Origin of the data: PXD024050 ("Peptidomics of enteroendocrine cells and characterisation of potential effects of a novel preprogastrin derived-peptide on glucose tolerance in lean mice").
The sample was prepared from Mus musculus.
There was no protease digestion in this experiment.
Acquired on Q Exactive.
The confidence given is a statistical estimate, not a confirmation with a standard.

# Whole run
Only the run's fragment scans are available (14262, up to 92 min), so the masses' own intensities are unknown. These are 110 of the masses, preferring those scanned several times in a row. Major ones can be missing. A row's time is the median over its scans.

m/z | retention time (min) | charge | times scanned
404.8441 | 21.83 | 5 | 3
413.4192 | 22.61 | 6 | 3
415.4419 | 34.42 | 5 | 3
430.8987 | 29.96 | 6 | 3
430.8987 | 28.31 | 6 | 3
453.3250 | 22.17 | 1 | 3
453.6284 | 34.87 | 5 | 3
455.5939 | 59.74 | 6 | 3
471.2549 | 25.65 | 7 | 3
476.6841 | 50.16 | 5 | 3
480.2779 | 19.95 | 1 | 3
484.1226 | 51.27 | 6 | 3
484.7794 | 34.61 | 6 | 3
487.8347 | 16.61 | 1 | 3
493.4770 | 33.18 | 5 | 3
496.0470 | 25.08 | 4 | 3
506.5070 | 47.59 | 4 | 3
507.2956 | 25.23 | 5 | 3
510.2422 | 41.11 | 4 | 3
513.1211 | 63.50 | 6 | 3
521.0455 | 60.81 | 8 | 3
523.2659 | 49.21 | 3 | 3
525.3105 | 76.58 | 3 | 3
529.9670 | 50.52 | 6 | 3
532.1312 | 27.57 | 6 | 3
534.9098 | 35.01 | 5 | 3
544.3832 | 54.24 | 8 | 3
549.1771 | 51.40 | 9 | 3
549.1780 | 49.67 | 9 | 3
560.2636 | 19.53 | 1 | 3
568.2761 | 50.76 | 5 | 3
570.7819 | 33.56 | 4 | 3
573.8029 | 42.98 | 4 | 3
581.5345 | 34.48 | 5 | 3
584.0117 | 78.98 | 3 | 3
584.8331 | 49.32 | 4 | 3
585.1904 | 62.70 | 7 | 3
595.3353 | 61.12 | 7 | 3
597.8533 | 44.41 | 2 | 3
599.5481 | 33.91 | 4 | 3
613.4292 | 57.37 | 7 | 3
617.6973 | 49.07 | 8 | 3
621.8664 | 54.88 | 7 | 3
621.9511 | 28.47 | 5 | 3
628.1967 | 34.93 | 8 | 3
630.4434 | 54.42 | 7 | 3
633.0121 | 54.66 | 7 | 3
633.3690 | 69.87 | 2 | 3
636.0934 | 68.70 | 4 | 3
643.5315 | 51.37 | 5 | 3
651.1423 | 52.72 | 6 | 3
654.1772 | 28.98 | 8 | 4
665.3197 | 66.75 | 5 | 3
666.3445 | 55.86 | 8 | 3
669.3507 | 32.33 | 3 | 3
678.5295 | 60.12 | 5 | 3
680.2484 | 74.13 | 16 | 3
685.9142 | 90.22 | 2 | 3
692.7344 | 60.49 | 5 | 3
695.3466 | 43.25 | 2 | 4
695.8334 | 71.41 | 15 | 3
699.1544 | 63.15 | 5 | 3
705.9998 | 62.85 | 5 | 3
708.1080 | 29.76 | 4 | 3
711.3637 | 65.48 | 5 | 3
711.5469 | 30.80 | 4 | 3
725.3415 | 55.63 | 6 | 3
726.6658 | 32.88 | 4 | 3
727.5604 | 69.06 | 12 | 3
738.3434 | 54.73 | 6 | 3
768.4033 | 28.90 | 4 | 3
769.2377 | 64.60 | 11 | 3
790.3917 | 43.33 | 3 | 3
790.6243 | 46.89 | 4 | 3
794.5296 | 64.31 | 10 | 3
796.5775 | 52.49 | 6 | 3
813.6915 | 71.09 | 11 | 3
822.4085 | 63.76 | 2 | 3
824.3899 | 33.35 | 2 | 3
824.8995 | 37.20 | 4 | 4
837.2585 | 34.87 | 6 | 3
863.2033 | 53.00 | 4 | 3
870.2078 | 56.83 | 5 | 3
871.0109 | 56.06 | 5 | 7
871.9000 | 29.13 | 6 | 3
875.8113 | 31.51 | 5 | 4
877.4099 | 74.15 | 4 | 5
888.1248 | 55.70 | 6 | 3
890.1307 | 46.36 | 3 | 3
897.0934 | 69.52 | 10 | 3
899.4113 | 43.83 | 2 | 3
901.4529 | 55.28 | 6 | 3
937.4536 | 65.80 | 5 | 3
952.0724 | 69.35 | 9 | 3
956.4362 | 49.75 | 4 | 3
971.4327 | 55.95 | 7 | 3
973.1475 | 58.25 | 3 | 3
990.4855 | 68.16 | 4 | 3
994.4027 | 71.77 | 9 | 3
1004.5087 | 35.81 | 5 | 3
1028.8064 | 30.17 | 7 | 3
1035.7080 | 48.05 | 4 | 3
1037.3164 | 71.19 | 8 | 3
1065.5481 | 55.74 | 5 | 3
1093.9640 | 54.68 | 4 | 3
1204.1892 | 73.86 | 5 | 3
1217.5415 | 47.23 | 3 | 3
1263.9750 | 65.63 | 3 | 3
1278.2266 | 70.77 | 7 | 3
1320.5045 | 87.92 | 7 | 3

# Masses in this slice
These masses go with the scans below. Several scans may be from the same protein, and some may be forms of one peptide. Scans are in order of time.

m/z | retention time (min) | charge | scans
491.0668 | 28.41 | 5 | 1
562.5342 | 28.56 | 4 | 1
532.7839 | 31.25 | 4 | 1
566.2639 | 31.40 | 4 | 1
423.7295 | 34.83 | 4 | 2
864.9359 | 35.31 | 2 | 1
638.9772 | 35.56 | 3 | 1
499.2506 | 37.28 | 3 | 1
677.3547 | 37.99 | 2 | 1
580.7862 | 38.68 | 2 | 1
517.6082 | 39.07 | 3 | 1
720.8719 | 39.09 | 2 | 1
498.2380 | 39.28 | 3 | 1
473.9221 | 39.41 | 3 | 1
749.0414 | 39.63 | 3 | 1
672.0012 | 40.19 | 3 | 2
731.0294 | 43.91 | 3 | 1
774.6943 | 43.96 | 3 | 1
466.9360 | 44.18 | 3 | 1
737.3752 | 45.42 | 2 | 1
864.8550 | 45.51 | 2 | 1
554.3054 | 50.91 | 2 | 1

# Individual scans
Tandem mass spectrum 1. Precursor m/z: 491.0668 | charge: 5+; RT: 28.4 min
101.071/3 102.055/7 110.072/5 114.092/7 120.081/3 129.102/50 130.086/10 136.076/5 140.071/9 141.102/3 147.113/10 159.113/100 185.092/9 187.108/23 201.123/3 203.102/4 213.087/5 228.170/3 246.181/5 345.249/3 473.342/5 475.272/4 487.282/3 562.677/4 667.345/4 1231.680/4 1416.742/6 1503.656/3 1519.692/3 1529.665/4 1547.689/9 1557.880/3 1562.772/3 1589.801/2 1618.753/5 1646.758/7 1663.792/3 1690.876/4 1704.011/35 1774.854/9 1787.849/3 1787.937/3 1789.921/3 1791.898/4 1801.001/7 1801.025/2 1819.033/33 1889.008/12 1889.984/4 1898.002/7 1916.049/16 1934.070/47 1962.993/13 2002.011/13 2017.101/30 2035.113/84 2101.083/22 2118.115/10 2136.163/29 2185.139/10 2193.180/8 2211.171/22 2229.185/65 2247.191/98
Rank 1: SVETTDDGTTRRTETTVKKVVK
Match probability: 90%
Fragment matches:
ion	m/z
y(1)	147.11
y(2)	246.18
y(3)	345.25
y(4)	473.34
y(15)	1704.01
y(16)	1819.03
y(17)	1934.07
y(18)	2035.11
y(19)	2136.16
b(2)	187.11
y(1)-H2O	129.10
y(1)-NH3	130.09
y(2)-H2O	228.17
y(16)-H2O	1801.03
y(17)-H2O	1916.05
y(18)-H2O	2017.10
y(20)-H2O	2247.19
a(2)	159.11
int TT-H2O	185.09
int TV	201.12
int TT	203.10
imm(E)	102.06

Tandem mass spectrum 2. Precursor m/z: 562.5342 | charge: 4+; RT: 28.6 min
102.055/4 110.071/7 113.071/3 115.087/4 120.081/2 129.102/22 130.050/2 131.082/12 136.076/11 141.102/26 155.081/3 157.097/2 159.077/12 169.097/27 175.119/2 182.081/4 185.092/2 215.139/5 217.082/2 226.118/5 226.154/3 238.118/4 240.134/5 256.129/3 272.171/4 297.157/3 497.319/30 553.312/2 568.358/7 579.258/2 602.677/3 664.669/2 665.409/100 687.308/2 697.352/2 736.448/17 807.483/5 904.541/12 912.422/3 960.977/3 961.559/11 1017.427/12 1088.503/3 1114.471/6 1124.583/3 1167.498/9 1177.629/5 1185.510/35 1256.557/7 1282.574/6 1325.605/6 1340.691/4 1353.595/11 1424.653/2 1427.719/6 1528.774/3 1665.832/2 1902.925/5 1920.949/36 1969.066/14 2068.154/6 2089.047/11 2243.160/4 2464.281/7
Rank 1: ASPAPSAHTSYSEGPAAPAPKPR
Match probability: 99%
Fragment matches:
ion	m/z
y(1)	175.12
y(2)	272.17
y(4)	497.32
y(5)	568.36
y(6)	665.41
y(7)	736.45
y(8)	807.48
y(9)	904.54
y(10)	961.56
y(12)	1177.63
y(13)	1340.69
y(14)	1427.72
y(15)	1528.77
y(16)	1665.83
y(19)	1920.95
y(19)^2	960.98
y(20)^3	664.67
y(21)	2089.05
b(2)	159.08
b(3)	256.13
b(12)^2	579.26
y(19)-H2O	1902.93
b(3)-H2O	238.12
a(2)	131.08
int PA-CO	141.10
int GP	155.08
int SP-CO	157.10
int PA	169.10
int SP	185.09
int SE	217.08
int GPA	226.12
int PK	226.15
int PAA	240.13
int GPAA	297.16
imm(E)	102.06
imm(H)	110.07
imm(Y)	136.08

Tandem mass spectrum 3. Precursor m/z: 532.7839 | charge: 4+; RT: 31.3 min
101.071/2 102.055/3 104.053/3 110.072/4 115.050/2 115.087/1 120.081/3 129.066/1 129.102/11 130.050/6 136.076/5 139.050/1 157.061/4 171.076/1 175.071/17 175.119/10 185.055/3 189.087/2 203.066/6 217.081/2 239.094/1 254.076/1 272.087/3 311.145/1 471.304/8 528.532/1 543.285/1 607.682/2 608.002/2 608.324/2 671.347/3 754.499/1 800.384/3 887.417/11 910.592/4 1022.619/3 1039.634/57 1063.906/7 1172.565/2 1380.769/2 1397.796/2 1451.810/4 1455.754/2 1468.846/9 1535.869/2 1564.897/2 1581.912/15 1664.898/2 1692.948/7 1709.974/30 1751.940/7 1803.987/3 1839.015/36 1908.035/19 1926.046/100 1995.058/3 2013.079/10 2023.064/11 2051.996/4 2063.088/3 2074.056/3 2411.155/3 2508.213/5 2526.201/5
Rank 1: DSSEQIASRDERIAVPAKR
Match probability: 99%
Fragment matches:
ion	m/z
y(1)	175.12
y(4)	471.30
y(7)	754.50
y(8)	910.59
y(9)	1039.63
y(12)	1397.80
y(14)	1581.91
y(15)	1709.97
y(16)	1839.02
y(17)	1926.05
y(18)	2013.08
b(2)	203.07
y(12)-NH3	1380.77
y(13)-NH3	1451.81
y(14)-NH3	1564.90
y(15)-NH3	1692.95
y(17)-H2O	1908.04
y(18)-H2O	1995.06
b(2)-H2O	185.06
b(3)-H2O	272.09
a(2)	175.07
int SE-CO	189.09
int SE	217.08
imm(Q)	101.07
imm(E)	102.06

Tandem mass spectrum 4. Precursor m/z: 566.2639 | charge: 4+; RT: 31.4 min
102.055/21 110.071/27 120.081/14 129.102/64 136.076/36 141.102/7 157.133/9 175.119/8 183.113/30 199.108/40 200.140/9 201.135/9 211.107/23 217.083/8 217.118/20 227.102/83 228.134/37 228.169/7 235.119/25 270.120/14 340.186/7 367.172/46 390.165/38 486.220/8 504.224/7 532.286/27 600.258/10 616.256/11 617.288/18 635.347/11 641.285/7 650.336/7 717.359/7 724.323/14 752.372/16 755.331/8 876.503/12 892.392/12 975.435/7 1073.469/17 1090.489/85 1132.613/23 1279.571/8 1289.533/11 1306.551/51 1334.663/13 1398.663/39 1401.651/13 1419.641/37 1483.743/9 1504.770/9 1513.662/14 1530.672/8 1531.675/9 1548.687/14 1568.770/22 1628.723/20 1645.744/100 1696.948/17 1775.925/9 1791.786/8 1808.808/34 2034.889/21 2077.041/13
Rank 1: LNPEYPELSEPTHNHHPHN
Match probability: 99%
Fragment matches:
ion	m/z
y(2)	270.12
y(3)	367.17
y(4)	504.22
y(5)	641.29
y(6)	755.33
y(7)	892.39
y(9)	1090.49
y(11)	1306.55
y(12)	1419.64
y(13)	1548.69
y(14)	1645.74
y(15)	1808.81
y(17)	2034.89
b(2)	228.13
b(5)	617.29
y(4)-H2O	486.22
y(8)-H2O	975.44
y(9)-NH3	1073.47
y(11)-NH3	1289.53
y(12)-H2O	1401.65
y(13)-H2O	1530.67
y(13)-NH3	1531.68
y(14)-NH3	1628.72
y(15)-NH3	1791.79
b(2)-NH3	211.11
b(5)-NH3	600.26
a(2)	200.14
int PT	199.11
int SE	217.08
int PE	227.10
int HP	235.12
int PEL	340.19
int PEY	390.17
int PEYPE	616.26
int PTHNHH	724.32
imm(E)	102.06
imm(H)	110.07
imm(Y)	136.08

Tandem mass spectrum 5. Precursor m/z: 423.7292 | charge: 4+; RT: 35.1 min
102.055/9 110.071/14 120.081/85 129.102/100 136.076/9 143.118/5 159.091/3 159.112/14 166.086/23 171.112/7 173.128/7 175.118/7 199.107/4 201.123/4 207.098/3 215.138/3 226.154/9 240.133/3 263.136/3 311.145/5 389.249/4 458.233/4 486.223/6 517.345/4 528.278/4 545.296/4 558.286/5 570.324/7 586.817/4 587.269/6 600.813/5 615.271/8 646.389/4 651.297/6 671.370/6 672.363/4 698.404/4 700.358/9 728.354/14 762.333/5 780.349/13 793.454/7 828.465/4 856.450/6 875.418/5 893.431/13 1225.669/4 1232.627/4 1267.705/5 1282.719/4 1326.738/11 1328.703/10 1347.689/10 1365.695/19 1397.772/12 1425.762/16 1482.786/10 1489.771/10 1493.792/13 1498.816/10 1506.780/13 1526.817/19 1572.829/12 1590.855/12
Rank 1: TPKGSSLKIEERAEF
Match probability: 99%
Fragment matches:
ion	m/z
y(1)	166.09
y(6)	780.35
y(7)	893.43
y(12)	1365.70
y(13)	1493.79
y(14)	1590.86
b(2)	199.11
b(6)	558.29
b(7)	671.37
b(12)	1326.74
b(13)	1397.77
b(14)	1526.82
y(6)-H2O	762.33
y(7)-H2O	875.42
y(12)-H2O	1347.69
y(14)-H2O	1572.83
a(2)	171.11
a(14)	1498.82
int SL-CO	173.13
int SL	201.12
int PK	226.15
int IEER	528.28
int PKGSSL	570.32
imm(E)	102.06
imm(F)	120.08

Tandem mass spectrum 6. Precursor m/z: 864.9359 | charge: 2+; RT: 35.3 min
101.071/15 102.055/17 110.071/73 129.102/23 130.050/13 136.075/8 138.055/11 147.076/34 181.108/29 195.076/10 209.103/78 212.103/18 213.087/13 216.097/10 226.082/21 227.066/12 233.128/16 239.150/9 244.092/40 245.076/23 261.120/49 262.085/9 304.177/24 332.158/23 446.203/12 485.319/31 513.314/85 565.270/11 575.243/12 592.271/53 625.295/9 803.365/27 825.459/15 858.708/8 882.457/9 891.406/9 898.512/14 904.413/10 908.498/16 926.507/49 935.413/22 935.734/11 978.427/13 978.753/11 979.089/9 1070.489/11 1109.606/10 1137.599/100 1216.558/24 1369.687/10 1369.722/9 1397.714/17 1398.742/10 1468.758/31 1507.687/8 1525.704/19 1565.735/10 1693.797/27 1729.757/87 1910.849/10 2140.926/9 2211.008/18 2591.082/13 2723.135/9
Rank 1: VRTGVPSQTPNPYANQ
Match probability: 90%
Fragment matches:
ion	m/z
y(1)	147.08
y(2)	261.12
y(3)	332.16
y(5)	592.27
y(7)	803.37
y(8)	904.41
y(11)	1216.56
b(5)	513.31
b(8)	825.46
b(9)	926.51
b(11)	1137.60
b(13)	1397.71
b(14)	1468.76
y(1)-NH3	130.05
y(2)-NH3	244.09
y(5)-NH3	575.24
b(2)-NH3	239.15
b(9)-H2O	908.50
a(5)	485.32
a(9)	898.51
a(11)	1109.61
a(13)	1369.72
int PN	212.10
int SQ	216.10
int NPYA	446.20
int PSQTPN	625.30
imm(Q)	101.07
imm(Y)	136.08

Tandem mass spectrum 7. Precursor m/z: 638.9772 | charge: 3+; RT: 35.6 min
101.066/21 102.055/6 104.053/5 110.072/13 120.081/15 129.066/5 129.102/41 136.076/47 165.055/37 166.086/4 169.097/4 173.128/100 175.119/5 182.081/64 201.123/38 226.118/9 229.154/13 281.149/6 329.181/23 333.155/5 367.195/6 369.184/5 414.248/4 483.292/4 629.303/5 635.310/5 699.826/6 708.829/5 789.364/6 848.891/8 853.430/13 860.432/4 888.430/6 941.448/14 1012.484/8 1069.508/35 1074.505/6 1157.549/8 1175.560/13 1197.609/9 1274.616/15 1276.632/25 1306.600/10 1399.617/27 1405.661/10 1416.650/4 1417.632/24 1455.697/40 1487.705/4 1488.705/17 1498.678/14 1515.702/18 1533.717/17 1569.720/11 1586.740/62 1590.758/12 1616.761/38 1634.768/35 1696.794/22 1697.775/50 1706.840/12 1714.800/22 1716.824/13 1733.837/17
Rank 1: SLQMGSNKGASQRGMTVY
Match probability: 99%
Fragment matches:
ion	m/z
y(1)	182.08
y(2)	281.15
y(8)	941.45
y(9)	1012.48
y(10)	1069.51
y(11)	1197.61
y(14)	1455.70
y(15)	1586.74
y(16)	1714.80
b(2)	201.12
b(3)	329.18
b(15)	1533.72
b(16)	1634.77
b(17)	1733.84
y(15)-NH3	1569.72
y(16)-H2O	1696.79
y(16)-NH3	1697.78
y(16)-H2O^2	848.89
b(15)-H2O	1515.70
b(16)-H2O	1616.76
b(17)-NH3	1716.82
a(2)	173.13
int GA	129.07
imm(M)	104.05
imm(Y)	136.08

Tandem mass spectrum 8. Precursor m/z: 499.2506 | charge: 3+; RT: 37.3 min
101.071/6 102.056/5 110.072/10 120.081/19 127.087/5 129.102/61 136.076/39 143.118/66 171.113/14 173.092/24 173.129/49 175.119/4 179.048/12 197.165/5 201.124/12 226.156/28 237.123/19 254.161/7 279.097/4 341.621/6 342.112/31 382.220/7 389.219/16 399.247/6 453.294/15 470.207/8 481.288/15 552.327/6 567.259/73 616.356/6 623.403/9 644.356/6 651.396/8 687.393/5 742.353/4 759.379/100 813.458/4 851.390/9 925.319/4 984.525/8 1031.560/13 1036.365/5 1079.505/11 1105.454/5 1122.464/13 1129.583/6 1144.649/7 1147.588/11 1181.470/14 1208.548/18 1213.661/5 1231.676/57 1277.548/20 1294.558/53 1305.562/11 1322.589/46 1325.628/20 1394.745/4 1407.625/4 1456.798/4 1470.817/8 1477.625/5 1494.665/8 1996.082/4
Rank 1: GLPRQVYDPKYC(cam)
Match probability: 99%
Fragment matches:
ion	m/z
y(1)	179.05
y(2)	342.11
y(3)	470.21
y(4)	567.26
y(10)	1325.63
b(2)	171.11
b(5)	552.33
b(6)	651.40
a(2)	143.12
a(6)	623.40
int PRQ	382.22
int PKY	389.22
int PRQV	481.29
int PRQVY	644.36
int PRQVYD	759.38
imm(Q)	101.07
imm(Y)	136.08

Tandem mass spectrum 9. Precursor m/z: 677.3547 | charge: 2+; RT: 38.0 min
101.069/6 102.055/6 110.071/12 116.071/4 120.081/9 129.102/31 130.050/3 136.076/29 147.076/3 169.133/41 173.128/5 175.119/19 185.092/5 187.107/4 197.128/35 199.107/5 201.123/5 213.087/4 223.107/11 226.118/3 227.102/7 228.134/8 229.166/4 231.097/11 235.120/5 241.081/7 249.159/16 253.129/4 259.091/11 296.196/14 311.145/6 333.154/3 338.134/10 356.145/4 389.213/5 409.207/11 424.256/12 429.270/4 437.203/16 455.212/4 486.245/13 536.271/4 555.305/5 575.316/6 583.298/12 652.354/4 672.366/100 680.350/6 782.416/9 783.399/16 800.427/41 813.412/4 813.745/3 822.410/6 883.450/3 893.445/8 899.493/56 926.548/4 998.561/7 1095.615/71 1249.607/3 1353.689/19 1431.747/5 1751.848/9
Rank 1: EEPVVQPSVVDR
Match probability: 99%
Fragment matches:
ion	m/z
y(1)	175.12
y(3)	389.21
y(5)	575.32
y(6)	672.37
y(7)	800.43
y(8)	899.49
y(9)	998.56
y(10)	1095.62
b(2)	259.09
b(3)	356.15
b(4)	455.21
y(7)-H2O	782.42
y(7)-NH3	783.40
b(2)-H2O	241.08
b(3)-H2O	338.13
b(4)-H2O	437.20
b(5)-H2O	536.27
a(1)	102.06
a(2)	231.10
int PV-CO	169.13
int PS	185.09
int SV	187.11
int PV	197.13
int EP-CO	199.11
int QP	226.12
int EP	227.10
int VQ	228.13
int PVV	296.20
int PVVQ	424.26

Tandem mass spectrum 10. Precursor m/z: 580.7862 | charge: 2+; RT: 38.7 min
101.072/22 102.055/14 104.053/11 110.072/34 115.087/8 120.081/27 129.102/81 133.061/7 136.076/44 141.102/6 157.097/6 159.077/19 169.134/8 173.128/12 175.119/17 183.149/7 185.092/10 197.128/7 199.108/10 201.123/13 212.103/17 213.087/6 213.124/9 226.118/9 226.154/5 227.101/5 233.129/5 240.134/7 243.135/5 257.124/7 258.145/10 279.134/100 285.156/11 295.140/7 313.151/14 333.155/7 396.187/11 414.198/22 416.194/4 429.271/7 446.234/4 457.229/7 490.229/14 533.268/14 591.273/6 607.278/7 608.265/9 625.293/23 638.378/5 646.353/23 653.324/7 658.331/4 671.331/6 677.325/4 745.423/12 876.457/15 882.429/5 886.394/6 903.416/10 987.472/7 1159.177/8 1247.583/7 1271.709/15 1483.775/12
Rank 1: TGVPSQTPNPY
Match probability: 90%
Fragment matches:
ion	m/z
y(2)	279.13
y(4)	490.23
y(5)	591.27
y(8)	903.42
b(2)	159.08
b(3)	258.15
b(7)	671.33
b(9)	882.43
y(8)-NH3	886.39
b(3)-H2O	240.13
b(7)-H2O	653.32
int PSQ-H2O	295.14
int PSQ	313.15
int PSQT	414.20
int PSQTPN	625.29
imm(Q)	101.07
imm(Y)	136.08

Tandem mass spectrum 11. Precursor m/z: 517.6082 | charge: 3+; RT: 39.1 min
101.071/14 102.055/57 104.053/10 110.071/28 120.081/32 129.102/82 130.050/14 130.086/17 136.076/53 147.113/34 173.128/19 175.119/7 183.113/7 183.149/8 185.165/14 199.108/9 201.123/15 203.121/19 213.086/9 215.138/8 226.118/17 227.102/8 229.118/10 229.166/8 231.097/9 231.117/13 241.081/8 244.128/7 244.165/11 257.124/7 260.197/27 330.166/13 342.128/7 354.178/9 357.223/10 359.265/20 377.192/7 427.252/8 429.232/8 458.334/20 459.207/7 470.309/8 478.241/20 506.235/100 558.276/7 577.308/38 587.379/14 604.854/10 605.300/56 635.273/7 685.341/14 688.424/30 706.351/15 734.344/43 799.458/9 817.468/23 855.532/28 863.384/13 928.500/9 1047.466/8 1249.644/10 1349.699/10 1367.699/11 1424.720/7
Rank 1: GRYEVEETEVVIK
Match probability: 99%
Fragment matches:
ion	m/z
y(1)	147.11
y(2)	260.20
y(3)	359.27
y(4)	458.33
y(5)	587.38
y(6)	688.42
y(7)	817.47
b(3)	377.19
b(4)	506.24
b(5)	605.30
b(6)	734.34
b(7)	863.38
y(1)-H2O	129.10
y(1)-NH3	130.09
y(7)-H2O	799.46
y(8)-H2O	928.50
a(4)	478.24
a(5)	577.31
a(6)	706.35
int EV-CO	201.12
int ET-H2O	213.09
int EV	229.12
int ET	231.10
int TEV	330.17
int TEVV	429.23
int VEET	459.21
imm(E)	102.06
imm(Y)	136.08

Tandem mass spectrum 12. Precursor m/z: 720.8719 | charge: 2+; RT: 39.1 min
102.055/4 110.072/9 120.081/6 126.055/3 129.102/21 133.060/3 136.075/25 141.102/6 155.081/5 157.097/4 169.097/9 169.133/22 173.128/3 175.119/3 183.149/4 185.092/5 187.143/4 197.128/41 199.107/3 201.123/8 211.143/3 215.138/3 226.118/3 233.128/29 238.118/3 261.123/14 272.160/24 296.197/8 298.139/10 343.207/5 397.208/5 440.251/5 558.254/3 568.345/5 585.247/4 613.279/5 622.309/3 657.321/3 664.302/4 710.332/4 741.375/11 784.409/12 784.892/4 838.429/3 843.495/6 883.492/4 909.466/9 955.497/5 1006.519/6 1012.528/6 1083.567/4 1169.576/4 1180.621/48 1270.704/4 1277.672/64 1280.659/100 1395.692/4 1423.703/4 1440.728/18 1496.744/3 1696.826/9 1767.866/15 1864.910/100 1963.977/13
Rank 1: YPPAEVTDKPAPGV
Match probability: 99%
Fragment matches:
ion	m/z
y(3)	272.16
y(5)	440.25
y(6)	568.35
y(8)	784.41
y(9)	883.49
y(10)	1012.53
y(11)	1083.57
y(12)	1180.62
y(13)	1277.67
b(2)	261.12
b(5)	558.25
b(6)	657.32
b(11)	1169.58
y(2)-H2O	157.10
a(2)	233.13
parent	1440.73
int APG	226.12
int PAE	298.14
int PAEV	397.21
int PAEVTD	613.28
imm(E)	102.06
imm(Y)	136.08

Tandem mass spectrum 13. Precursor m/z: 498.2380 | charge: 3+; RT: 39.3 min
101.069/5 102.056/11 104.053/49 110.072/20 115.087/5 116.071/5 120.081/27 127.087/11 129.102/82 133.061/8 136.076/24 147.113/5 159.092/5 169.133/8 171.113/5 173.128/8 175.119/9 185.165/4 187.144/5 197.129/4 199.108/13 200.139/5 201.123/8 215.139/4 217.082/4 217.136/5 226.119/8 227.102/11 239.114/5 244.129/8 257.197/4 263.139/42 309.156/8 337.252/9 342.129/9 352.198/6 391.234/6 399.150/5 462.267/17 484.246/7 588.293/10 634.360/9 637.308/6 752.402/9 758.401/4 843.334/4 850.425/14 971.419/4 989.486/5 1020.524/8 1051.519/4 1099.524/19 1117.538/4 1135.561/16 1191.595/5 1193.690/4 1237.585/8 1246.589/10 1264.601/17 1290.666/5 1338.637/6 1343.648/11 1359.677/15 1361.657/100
Rank 1: MPEDGLSEDKKPF
Match probability: 99%
Fragment matches:
ion	m/z
y(2)	263.14
y(3)	391.23
y(5)	634.36
y(7)	850.43
y(9)	1020.52
y(10)	1135.56
y(11)	1264.60
y(12)	1361.66
y(10)-H2O	1117.54
y(11)-H2O	1246.59
y(12)-H2O	1343.65
int PED	342.13
int PEDG	399.15
imm(E)	102.06
imm(M)	104.05
imm(F)	120.08

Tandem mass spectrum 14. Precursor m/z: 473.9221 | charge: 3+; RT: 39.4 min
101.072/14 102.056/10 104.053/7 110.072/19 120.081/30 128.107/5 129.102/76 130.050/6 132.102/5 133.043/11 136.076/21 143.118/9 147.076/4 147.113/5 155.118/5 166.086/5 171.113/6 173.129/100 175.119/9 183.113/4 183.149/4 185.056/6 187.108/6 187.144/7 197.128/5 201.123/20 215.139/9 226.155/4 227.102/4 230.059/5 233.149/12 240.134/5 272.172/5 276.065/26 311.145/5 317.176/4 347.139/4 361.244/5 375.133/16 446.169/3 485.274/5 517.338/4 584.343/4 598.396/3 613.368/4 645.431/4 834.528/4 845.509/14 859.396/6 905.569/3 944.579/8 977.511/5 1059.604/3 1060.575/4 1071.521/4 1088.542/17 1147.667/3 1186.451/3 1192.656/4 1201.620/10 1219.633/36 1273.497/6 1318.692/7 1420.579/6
Rank 1: TVC(cam)DVAEKGVKTL
Match probability: 99%
Fragment matches:
ion	m/z
y(1)	132.10
y(2)	233.15
y(3)	361.24
y(5)	517.34
y(6)	645.43
y(8)	845.51
y(9)	944.58
y(10)	1059.60
y(11)	1219.63
y(12)	1318.69
b(2)	201.12
y(2)-H2O	215.14
y(11)-H2O	1201.62
b(2)-H2O	183.11
a(2)	173.13
int VC(cam)D	375.13
int C(cam)DVA	446.17
imm(E)	102.06
imm(C(cam))	133.04

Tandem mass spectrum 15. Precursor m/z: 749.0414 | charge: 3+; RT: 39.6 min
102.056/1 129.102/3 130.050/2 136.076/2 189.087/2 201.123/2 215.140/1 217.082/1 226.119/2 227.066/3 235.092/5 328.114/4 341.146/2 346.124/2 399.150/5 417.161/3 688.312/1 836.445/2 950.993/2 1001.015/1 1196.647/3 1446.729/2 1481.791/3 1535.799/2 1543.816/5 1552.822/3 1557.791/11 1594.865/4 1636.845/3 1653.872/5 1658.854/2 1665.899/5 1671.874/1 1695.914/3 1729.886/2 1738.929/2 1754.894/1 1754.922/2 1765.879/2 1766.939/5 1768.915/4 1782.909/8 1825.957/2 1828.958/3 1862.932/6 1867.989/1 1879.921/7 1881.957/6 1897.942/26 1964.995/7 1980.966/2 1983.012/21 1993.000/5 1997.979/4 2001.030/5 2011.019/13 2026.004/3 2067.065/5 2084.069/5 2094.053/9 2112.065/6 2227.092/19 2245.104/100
Rank 1: (ac)-SDTAVADTRRLNSKPQDLTD
Match probability: 99%
Fragment matches:
ion	m/z
y(2)	235.09
y(6)	688.31
y(13)	1543.82
y(14)	1658.85
y(15)	1729.89
y(16)	1828.96
y(18)	2001.03
y(18)^2	1001.02
b(1)	130.05
b(3)	346.12
b(4)	417.16
b(14)	1557.79
b(16)	1782.91
b(17)	1897.94
b(18)	2011.02
b(19)	2112.07
y(17)-H2O	1881.96
y(18)-H2O	1983.01
b(2)-H2O	227.07
b(3)-H2O	328.11
b(4)-H2O	399.15
b(15)-H2O	1636.85
b(16)-NH3	1765.88
b(17)-H2O	1879.92
b(18)-H2O	1993.00
b(19)-H2O	2094.05
a(1)	102.06
a(2)	217.08
a(16)	1754.92
a(19)	2084.07
parent	2245.10
int LT	215.14
int PQ	226.12
int PQD	341.15

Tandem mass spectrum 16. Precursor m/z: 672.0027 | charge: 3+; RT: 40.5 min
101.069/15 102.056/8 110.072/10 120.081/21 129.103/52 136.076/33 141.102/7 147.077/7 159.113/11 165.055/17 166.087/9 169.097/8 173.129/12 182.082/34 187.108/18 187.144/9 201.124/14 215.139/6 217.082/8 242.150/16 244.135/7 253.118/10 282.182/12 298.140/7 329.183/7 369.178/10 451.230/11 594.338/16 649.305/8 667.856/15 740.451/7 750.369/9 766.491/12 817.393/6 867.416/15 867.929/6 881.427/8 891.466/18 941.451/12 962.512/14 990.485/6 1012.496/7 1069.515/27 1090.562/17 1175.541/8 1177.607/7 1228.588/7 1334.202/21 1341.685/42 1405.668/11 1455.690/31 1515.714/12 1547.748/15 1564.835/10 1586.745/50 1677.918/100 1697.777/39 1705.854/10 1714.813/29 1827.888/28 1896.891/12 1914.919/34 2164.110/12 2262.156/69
Relative to scan 7, this peptide measures about 99.08 Da heavier. Recurring here: that scan's y(1), y(8), y(9), y(10), y(14), y(15) and y(16).
Rank 1: VSLQMGSNKGASQRGMTVY
Match probability: 99%
Fragment matches:
ion	m/z
y(1)	182.08
y(8)	941.45
y(9)	1012.50
y(10)	1069.52
y(14)	1455.69
y(15)	1586.75
y(16)	1714.81
y(17)	1827.89
y(18)	1914.92
b(2)	187.11
b(8)	817.39
b(17)^2	867.42
y(16)-NH3	1697.78
y(18)-H2O	1896.89
b(2)-H2O	169.10
b(3)-H2O	282.18
a(2)	159.11
int SLQ	329.18
imm(Y)	136.08

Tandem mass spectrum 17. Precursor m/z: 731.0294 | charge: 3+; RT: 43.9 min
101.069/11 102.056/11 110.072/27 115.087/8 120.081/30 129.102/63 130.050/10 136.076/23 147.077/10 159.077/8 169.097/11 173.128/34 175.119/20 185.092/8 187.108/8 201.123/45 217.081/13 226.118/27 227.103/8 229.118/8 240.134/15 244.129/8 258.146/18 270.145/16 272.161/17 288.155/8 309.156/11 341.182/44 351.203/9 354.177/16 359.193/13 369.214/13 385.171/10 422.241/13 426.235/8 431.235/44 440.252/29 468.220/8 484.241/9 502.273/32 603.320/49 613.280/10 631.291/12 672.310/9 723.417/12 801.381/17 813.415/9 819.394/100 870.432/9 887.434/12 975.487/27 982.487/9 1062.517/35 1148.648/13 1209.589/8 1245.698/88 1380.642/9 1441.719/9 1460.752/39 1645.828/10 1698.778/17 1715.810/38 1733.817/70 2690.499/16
Rank 1: SLASVPQQNGFSGVSETAGAQR
Match probability: 99%
Fragment matches:
ion	m/z
y(1)	175.12
y(4)	431.24
y(5)	502.27
y(6)	603.32
y(8)	819.39
y(10)	975.49
y(11)	1062.52
y(12)	1209.59
y(14)	1380.64
y(17)	1733.82
b(2)	201.12
b(3)	272.16
b(4)	359.19
b(10)	982.49
y(8)-H2O	801.38
y(17)-H2O	1715.81
b(4)-H2O	341.18
b(5)-H2O	440.25
a(2)	173.13
int AS	159.08
int SV-H2O	169.10
int SV	187.11
int SE	217.08
int PQ	226.12
int ASV-H2O	240.13
int SGV	244.13
int ASV	258.15
int PQQ	354.18
int PQQN	468.22
int PQQNGF	672.31
imm(E)	102.06
imm(F)	120.08

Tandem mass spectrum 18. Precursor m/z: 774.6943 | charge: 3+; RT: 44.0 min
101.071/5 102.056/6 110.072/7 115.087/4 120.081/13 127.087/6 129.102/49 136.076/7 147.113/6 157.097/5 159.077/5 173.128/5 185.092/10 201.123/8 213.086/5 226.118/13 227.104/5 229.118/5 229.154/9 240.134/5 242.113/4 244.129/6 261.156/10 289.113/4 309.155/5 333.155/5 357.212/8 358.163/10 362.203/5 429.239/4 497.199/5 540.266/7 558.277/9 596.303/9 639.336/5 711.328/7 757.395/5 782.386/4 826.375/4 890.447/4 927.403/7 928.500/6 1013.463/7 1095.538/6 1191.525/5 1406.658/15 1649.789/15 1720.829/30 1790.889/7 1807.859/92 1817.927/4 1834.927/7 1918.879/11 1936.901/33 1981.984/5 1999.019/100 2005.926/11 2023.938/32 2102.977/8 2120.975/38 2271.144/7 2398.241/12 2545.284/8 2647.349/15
Rank 1: SGGPSESASRPPWVTDDSFSQK
Match probability: 99%
Fragment matches:
ion	m/z
y(1)	147.11
y(3)	362.20
y(5)	596.30
y(6)	711.33
y(8)	927.40
y(12)	1406.66
y(14)	1649.79
y(15)	1720.83
y(16)	1807.86
y(17)	1936.90
y(18)	2023.94
y(19)	2120.98
b(11)	1013.46
y(1)-H2O	129.10
y(17)-H2O	1918.88
y(18)-H2O	2005.93
y(19)-H2O	2102.98
b(6)-H2O	497.20
int PS-CO	157.10
int SA	159.08
int VT-CO	173.13
int PS	185.09
int VT	201.12
int GPS	242.11
imm(Q)	101.07
imm(E)	102.06
imm(F)	120.08

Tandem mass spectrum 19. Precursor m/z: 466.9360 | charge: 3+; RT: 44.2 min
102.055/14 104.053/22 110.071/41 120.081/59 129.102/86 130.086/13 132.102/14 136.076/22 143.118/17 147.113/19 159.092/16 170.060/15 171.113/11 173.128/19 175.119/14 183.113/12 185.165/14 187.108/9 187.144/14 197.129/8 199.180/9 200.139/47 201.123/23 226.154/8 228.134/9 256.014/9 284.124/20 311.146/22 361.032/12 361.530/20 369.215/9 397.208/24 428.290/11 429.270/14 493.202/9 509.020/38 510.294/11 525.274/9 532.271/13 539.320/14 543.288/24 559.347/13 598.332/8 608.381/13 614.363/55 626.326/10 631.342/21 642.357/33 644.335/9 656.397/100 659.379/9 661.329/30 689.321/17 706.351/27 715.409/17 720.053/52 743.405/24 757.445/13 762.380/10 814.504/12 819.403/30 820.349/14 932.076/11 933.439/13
Rank 1: GLRDTVTPGELLK
Match probability: 99%
Fragment matches:
ion	m/z
y(1)	147.11
y(3)^2	187.14
y(5)	559.35
y(6)	656.40
y(7)	757.45
b(2)	171.11
b(5)	543.29
b(6)	642.36
b(7)	743.41
y(1)-H2O	129.10
y(1)-NH3	130.09
b(5)-H2O	525.27
a(2)	143.12
a(6)	614.36
a(7)	715.41
int PGE	284.12
int PGEL	397.21
int PGELL	510.29
imm(E)	102.06

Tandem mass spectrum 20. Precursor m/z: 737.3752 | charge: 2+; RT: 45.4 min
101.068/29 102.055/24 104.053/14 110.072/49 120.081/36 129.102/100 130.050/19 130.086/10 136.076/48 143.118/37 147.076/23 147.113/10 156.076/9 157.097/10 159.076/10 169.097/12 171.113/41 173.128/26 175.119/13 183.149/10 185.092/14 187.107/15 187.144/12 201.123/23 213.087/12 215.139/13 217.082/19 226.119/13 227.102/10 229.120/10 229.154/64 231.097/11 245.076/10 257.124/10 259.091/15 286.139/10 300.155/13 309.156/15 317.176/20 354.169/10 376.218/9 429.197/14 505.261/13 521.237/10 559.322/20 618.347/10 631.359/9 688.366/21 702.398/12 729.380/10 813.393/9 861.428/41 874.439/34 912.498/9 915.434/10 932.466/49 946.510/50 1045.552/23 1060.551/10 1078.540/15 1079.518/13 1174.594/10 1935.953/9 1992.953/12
Rank 1: AVEELADQLEQTK
Match probability: 99%
Fragment matches:
ion	m/z
y(1)	147.11
y(3)	376.22
y(4)	505.26
y(5)	618.35
y(7)	861.43
y(8)	932.47
y(9)	1045.55
y(10)	1174.59
b(2)	171.11
b(3)	300.16
b(4)	429.20
y(1)-H2O	129.10
y(1)-NH3	130.09
y(6)-NH3	729.38
y(8)-NH3	915.43
a(2)	143.12
imm(E)	102.06

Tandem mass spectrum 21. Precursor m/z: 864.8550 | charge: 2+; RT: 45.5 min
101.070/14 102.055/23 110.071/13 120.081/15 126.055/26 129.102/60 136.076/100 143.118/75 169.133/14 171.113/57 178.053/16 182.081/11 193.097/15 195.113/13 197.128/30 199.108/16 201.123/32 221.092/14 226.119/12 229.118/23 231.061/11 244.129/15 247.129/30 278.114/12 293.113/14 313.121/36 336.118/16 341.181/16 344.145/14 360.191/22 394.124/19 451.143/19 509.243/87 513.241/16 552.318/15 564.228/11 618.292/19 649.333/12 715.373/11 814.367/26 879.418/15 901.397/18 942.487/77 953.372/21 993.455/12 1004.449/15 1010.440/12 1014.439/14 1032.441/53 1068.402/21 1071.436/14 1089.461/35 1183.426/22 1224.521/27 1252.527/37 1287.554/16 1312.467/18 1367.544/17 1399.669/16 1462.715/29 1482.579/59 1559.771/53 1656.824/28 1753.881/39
Rank 1: GLEDDQRSMGYDDLD
Match probability: 99%
Fragment matches:
ion	m/z
y(2)	247.13
y(9)	1071.44
b(2)	171.11
b(7)	814.37
b(8)	901.40
b(9)	1032.44
b(10)	1089.46
b(11)	1252.53
b(12)	1367.54
b(13)	1482.58
y(2)-H2O	229.12
y(3)-H2O	344.15
b(9)-H2O	1014.44
a(2)	143.12
a(9)	1004.45
int GYD	336.12
int YDD	394.12
int GYDD	451.14
imm(Q)	101.07
imm(E)	102.06
imm(Y)	136.08

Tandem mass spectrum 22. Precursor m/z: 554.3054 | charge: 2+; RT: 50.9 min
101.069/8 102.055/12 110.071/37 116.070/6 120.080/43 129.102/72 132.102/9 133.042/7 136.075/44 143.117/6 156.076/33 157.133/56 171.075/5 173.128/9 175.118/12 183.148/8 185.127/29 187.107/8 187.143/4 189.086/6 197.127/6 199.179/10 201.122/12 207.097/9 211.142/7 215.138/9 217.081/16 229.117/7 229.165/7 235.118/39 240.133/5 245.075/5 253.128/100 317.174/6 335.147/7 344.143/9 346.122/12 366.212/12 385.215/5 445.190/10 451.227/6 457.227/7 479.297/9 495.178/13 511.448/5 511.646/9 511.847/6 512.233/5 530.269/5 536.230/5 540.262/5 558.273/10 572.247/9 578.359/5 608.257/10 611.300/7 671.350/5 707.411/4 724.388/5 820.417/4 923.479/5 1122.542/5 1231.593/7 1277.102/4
Rank 1: ALTDEVIIPH
Match probability: 99%
Fragment matches:
ion	m/z
y(1)	156.08
y(2)	253.13
y(3)	366.21
y(4)	479.30
y(5)	578.36
y(6)	707.41
y(8)	923.48
b(2)	185.13
y(2)-H2O	235.12
b(5)-H2O	512.23
b(6)-H2O	611.30
b(7)-H2O	724.39
a(2)	157.13
int DEV	344.14
int TDE	346.12
int TDEV	445.19
int DEVI	457.23
imm(E)	102.06
imm(H)	110.07

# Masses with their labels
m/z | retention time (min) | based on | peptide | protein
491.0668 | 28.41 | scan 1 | SVETTDDGTTRRTETTVKKVVK | Ctnnd1
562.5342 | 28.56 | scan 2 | ASPAPSAHTSYSEGPAAPAPKPR | Ldb3
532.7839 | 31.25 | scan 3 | DSSEQIASRDERIAVPAKR | Synpo2
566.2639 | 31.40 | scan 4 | LNPEYPELSEPTHNHHPHN | Cnn1
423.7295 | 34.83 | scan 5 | TPKGSSLKIEERAEF | Cald1
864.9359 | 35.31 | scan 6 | VRTGVPSQTPNPYANQ | Muc13
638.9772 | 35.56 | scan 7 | SLQMGSNKGASQRGMTVY | Cnn1
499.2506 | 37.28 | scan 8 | GLPRQVYDPKYC(cam) | Cnn1
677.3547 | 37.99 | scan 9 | EEPVVQPSVVDR | Plin3
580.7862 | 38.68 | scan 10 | TGVPSQTPNPY | Muc13
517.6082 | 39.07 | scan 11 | GRYEVEETEVVIK | Cald1
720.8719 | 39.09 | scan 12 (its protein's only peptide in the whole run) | YPPAEVTDKPAPGV | Lima1 (rests on one peptide)
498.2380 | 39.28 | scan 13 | MPEDGLSEDKKPF | Cald1
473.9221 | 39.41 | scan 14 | TVC(cam)DVAEKGVKTL | Plin3
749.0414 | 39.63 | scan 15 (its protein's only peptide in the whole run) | (ac)-SDTAVADTRRLNSKPQDLTD | Snx12 (rests on one peptide)
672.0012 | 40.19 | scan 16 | VSLQMGSNKGASQRGMTVY | Cnn1
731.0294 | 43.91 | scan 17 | SLASVPQQNGFSGVSETAGAQR | Synpo2
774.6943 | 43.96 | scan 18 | SGGPSESASRPPWVTDDSFSQK | Ldb3
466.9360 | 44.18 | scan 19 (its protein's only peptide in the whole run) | GLRDTVTPGELLK | Eppk1 (rests on one peptide)
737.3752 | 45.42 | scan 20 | AVEELADQLEQTK | Myh9
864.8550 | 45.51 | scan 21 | GLEDDQRSMGYDDLD | Ctnnd1
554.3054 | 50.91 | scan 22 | ALTDEVIIPH | Ctnnd1

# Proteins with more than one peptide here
- Scans 1, 21 and 22: 3 peptides of Catenin delta-1 (Ctnnd1, P30999). These scans cover residues 125-146, 281-295 and 496-505 of its 938 residues.
- Scans 2 and 18: 2 peptides of LIM domain-binding protein 3 (Ldb3, Q9JKS4). These scans cover residues 370-392 and 474-495 of its 723 residues.
- Scans 3 and 17: 2 peptides of Synaptopodin-2 (Synpo2, Q91YE8). These scans cover residues 552-573 and 654-672 of its 1087 residues.
- Scans 4, 7, 8 and 16: 4 peptides of Calponin-1 (Cnn1, Q08091). These scans cover residues 243-292 of its 297 residues.
- Scans 5, 11 and 13: 3 peptides of Caldesmon 1 (Cald1, E9QA15). These scans cover residues 158-170, 598-610 and 614-628 of its 768 residues.
- Scans 6 and 10: 2 peptides of Mucin-13 (Muc13, P19467). These scans cover residues 550-565 of its 573 residues.
- Scans 9 and 14: 2 peptides of Perilipin-3 (Plin3, Q9DBG5). These scans cover residues 17-28 and 58-70 of its 437 residues.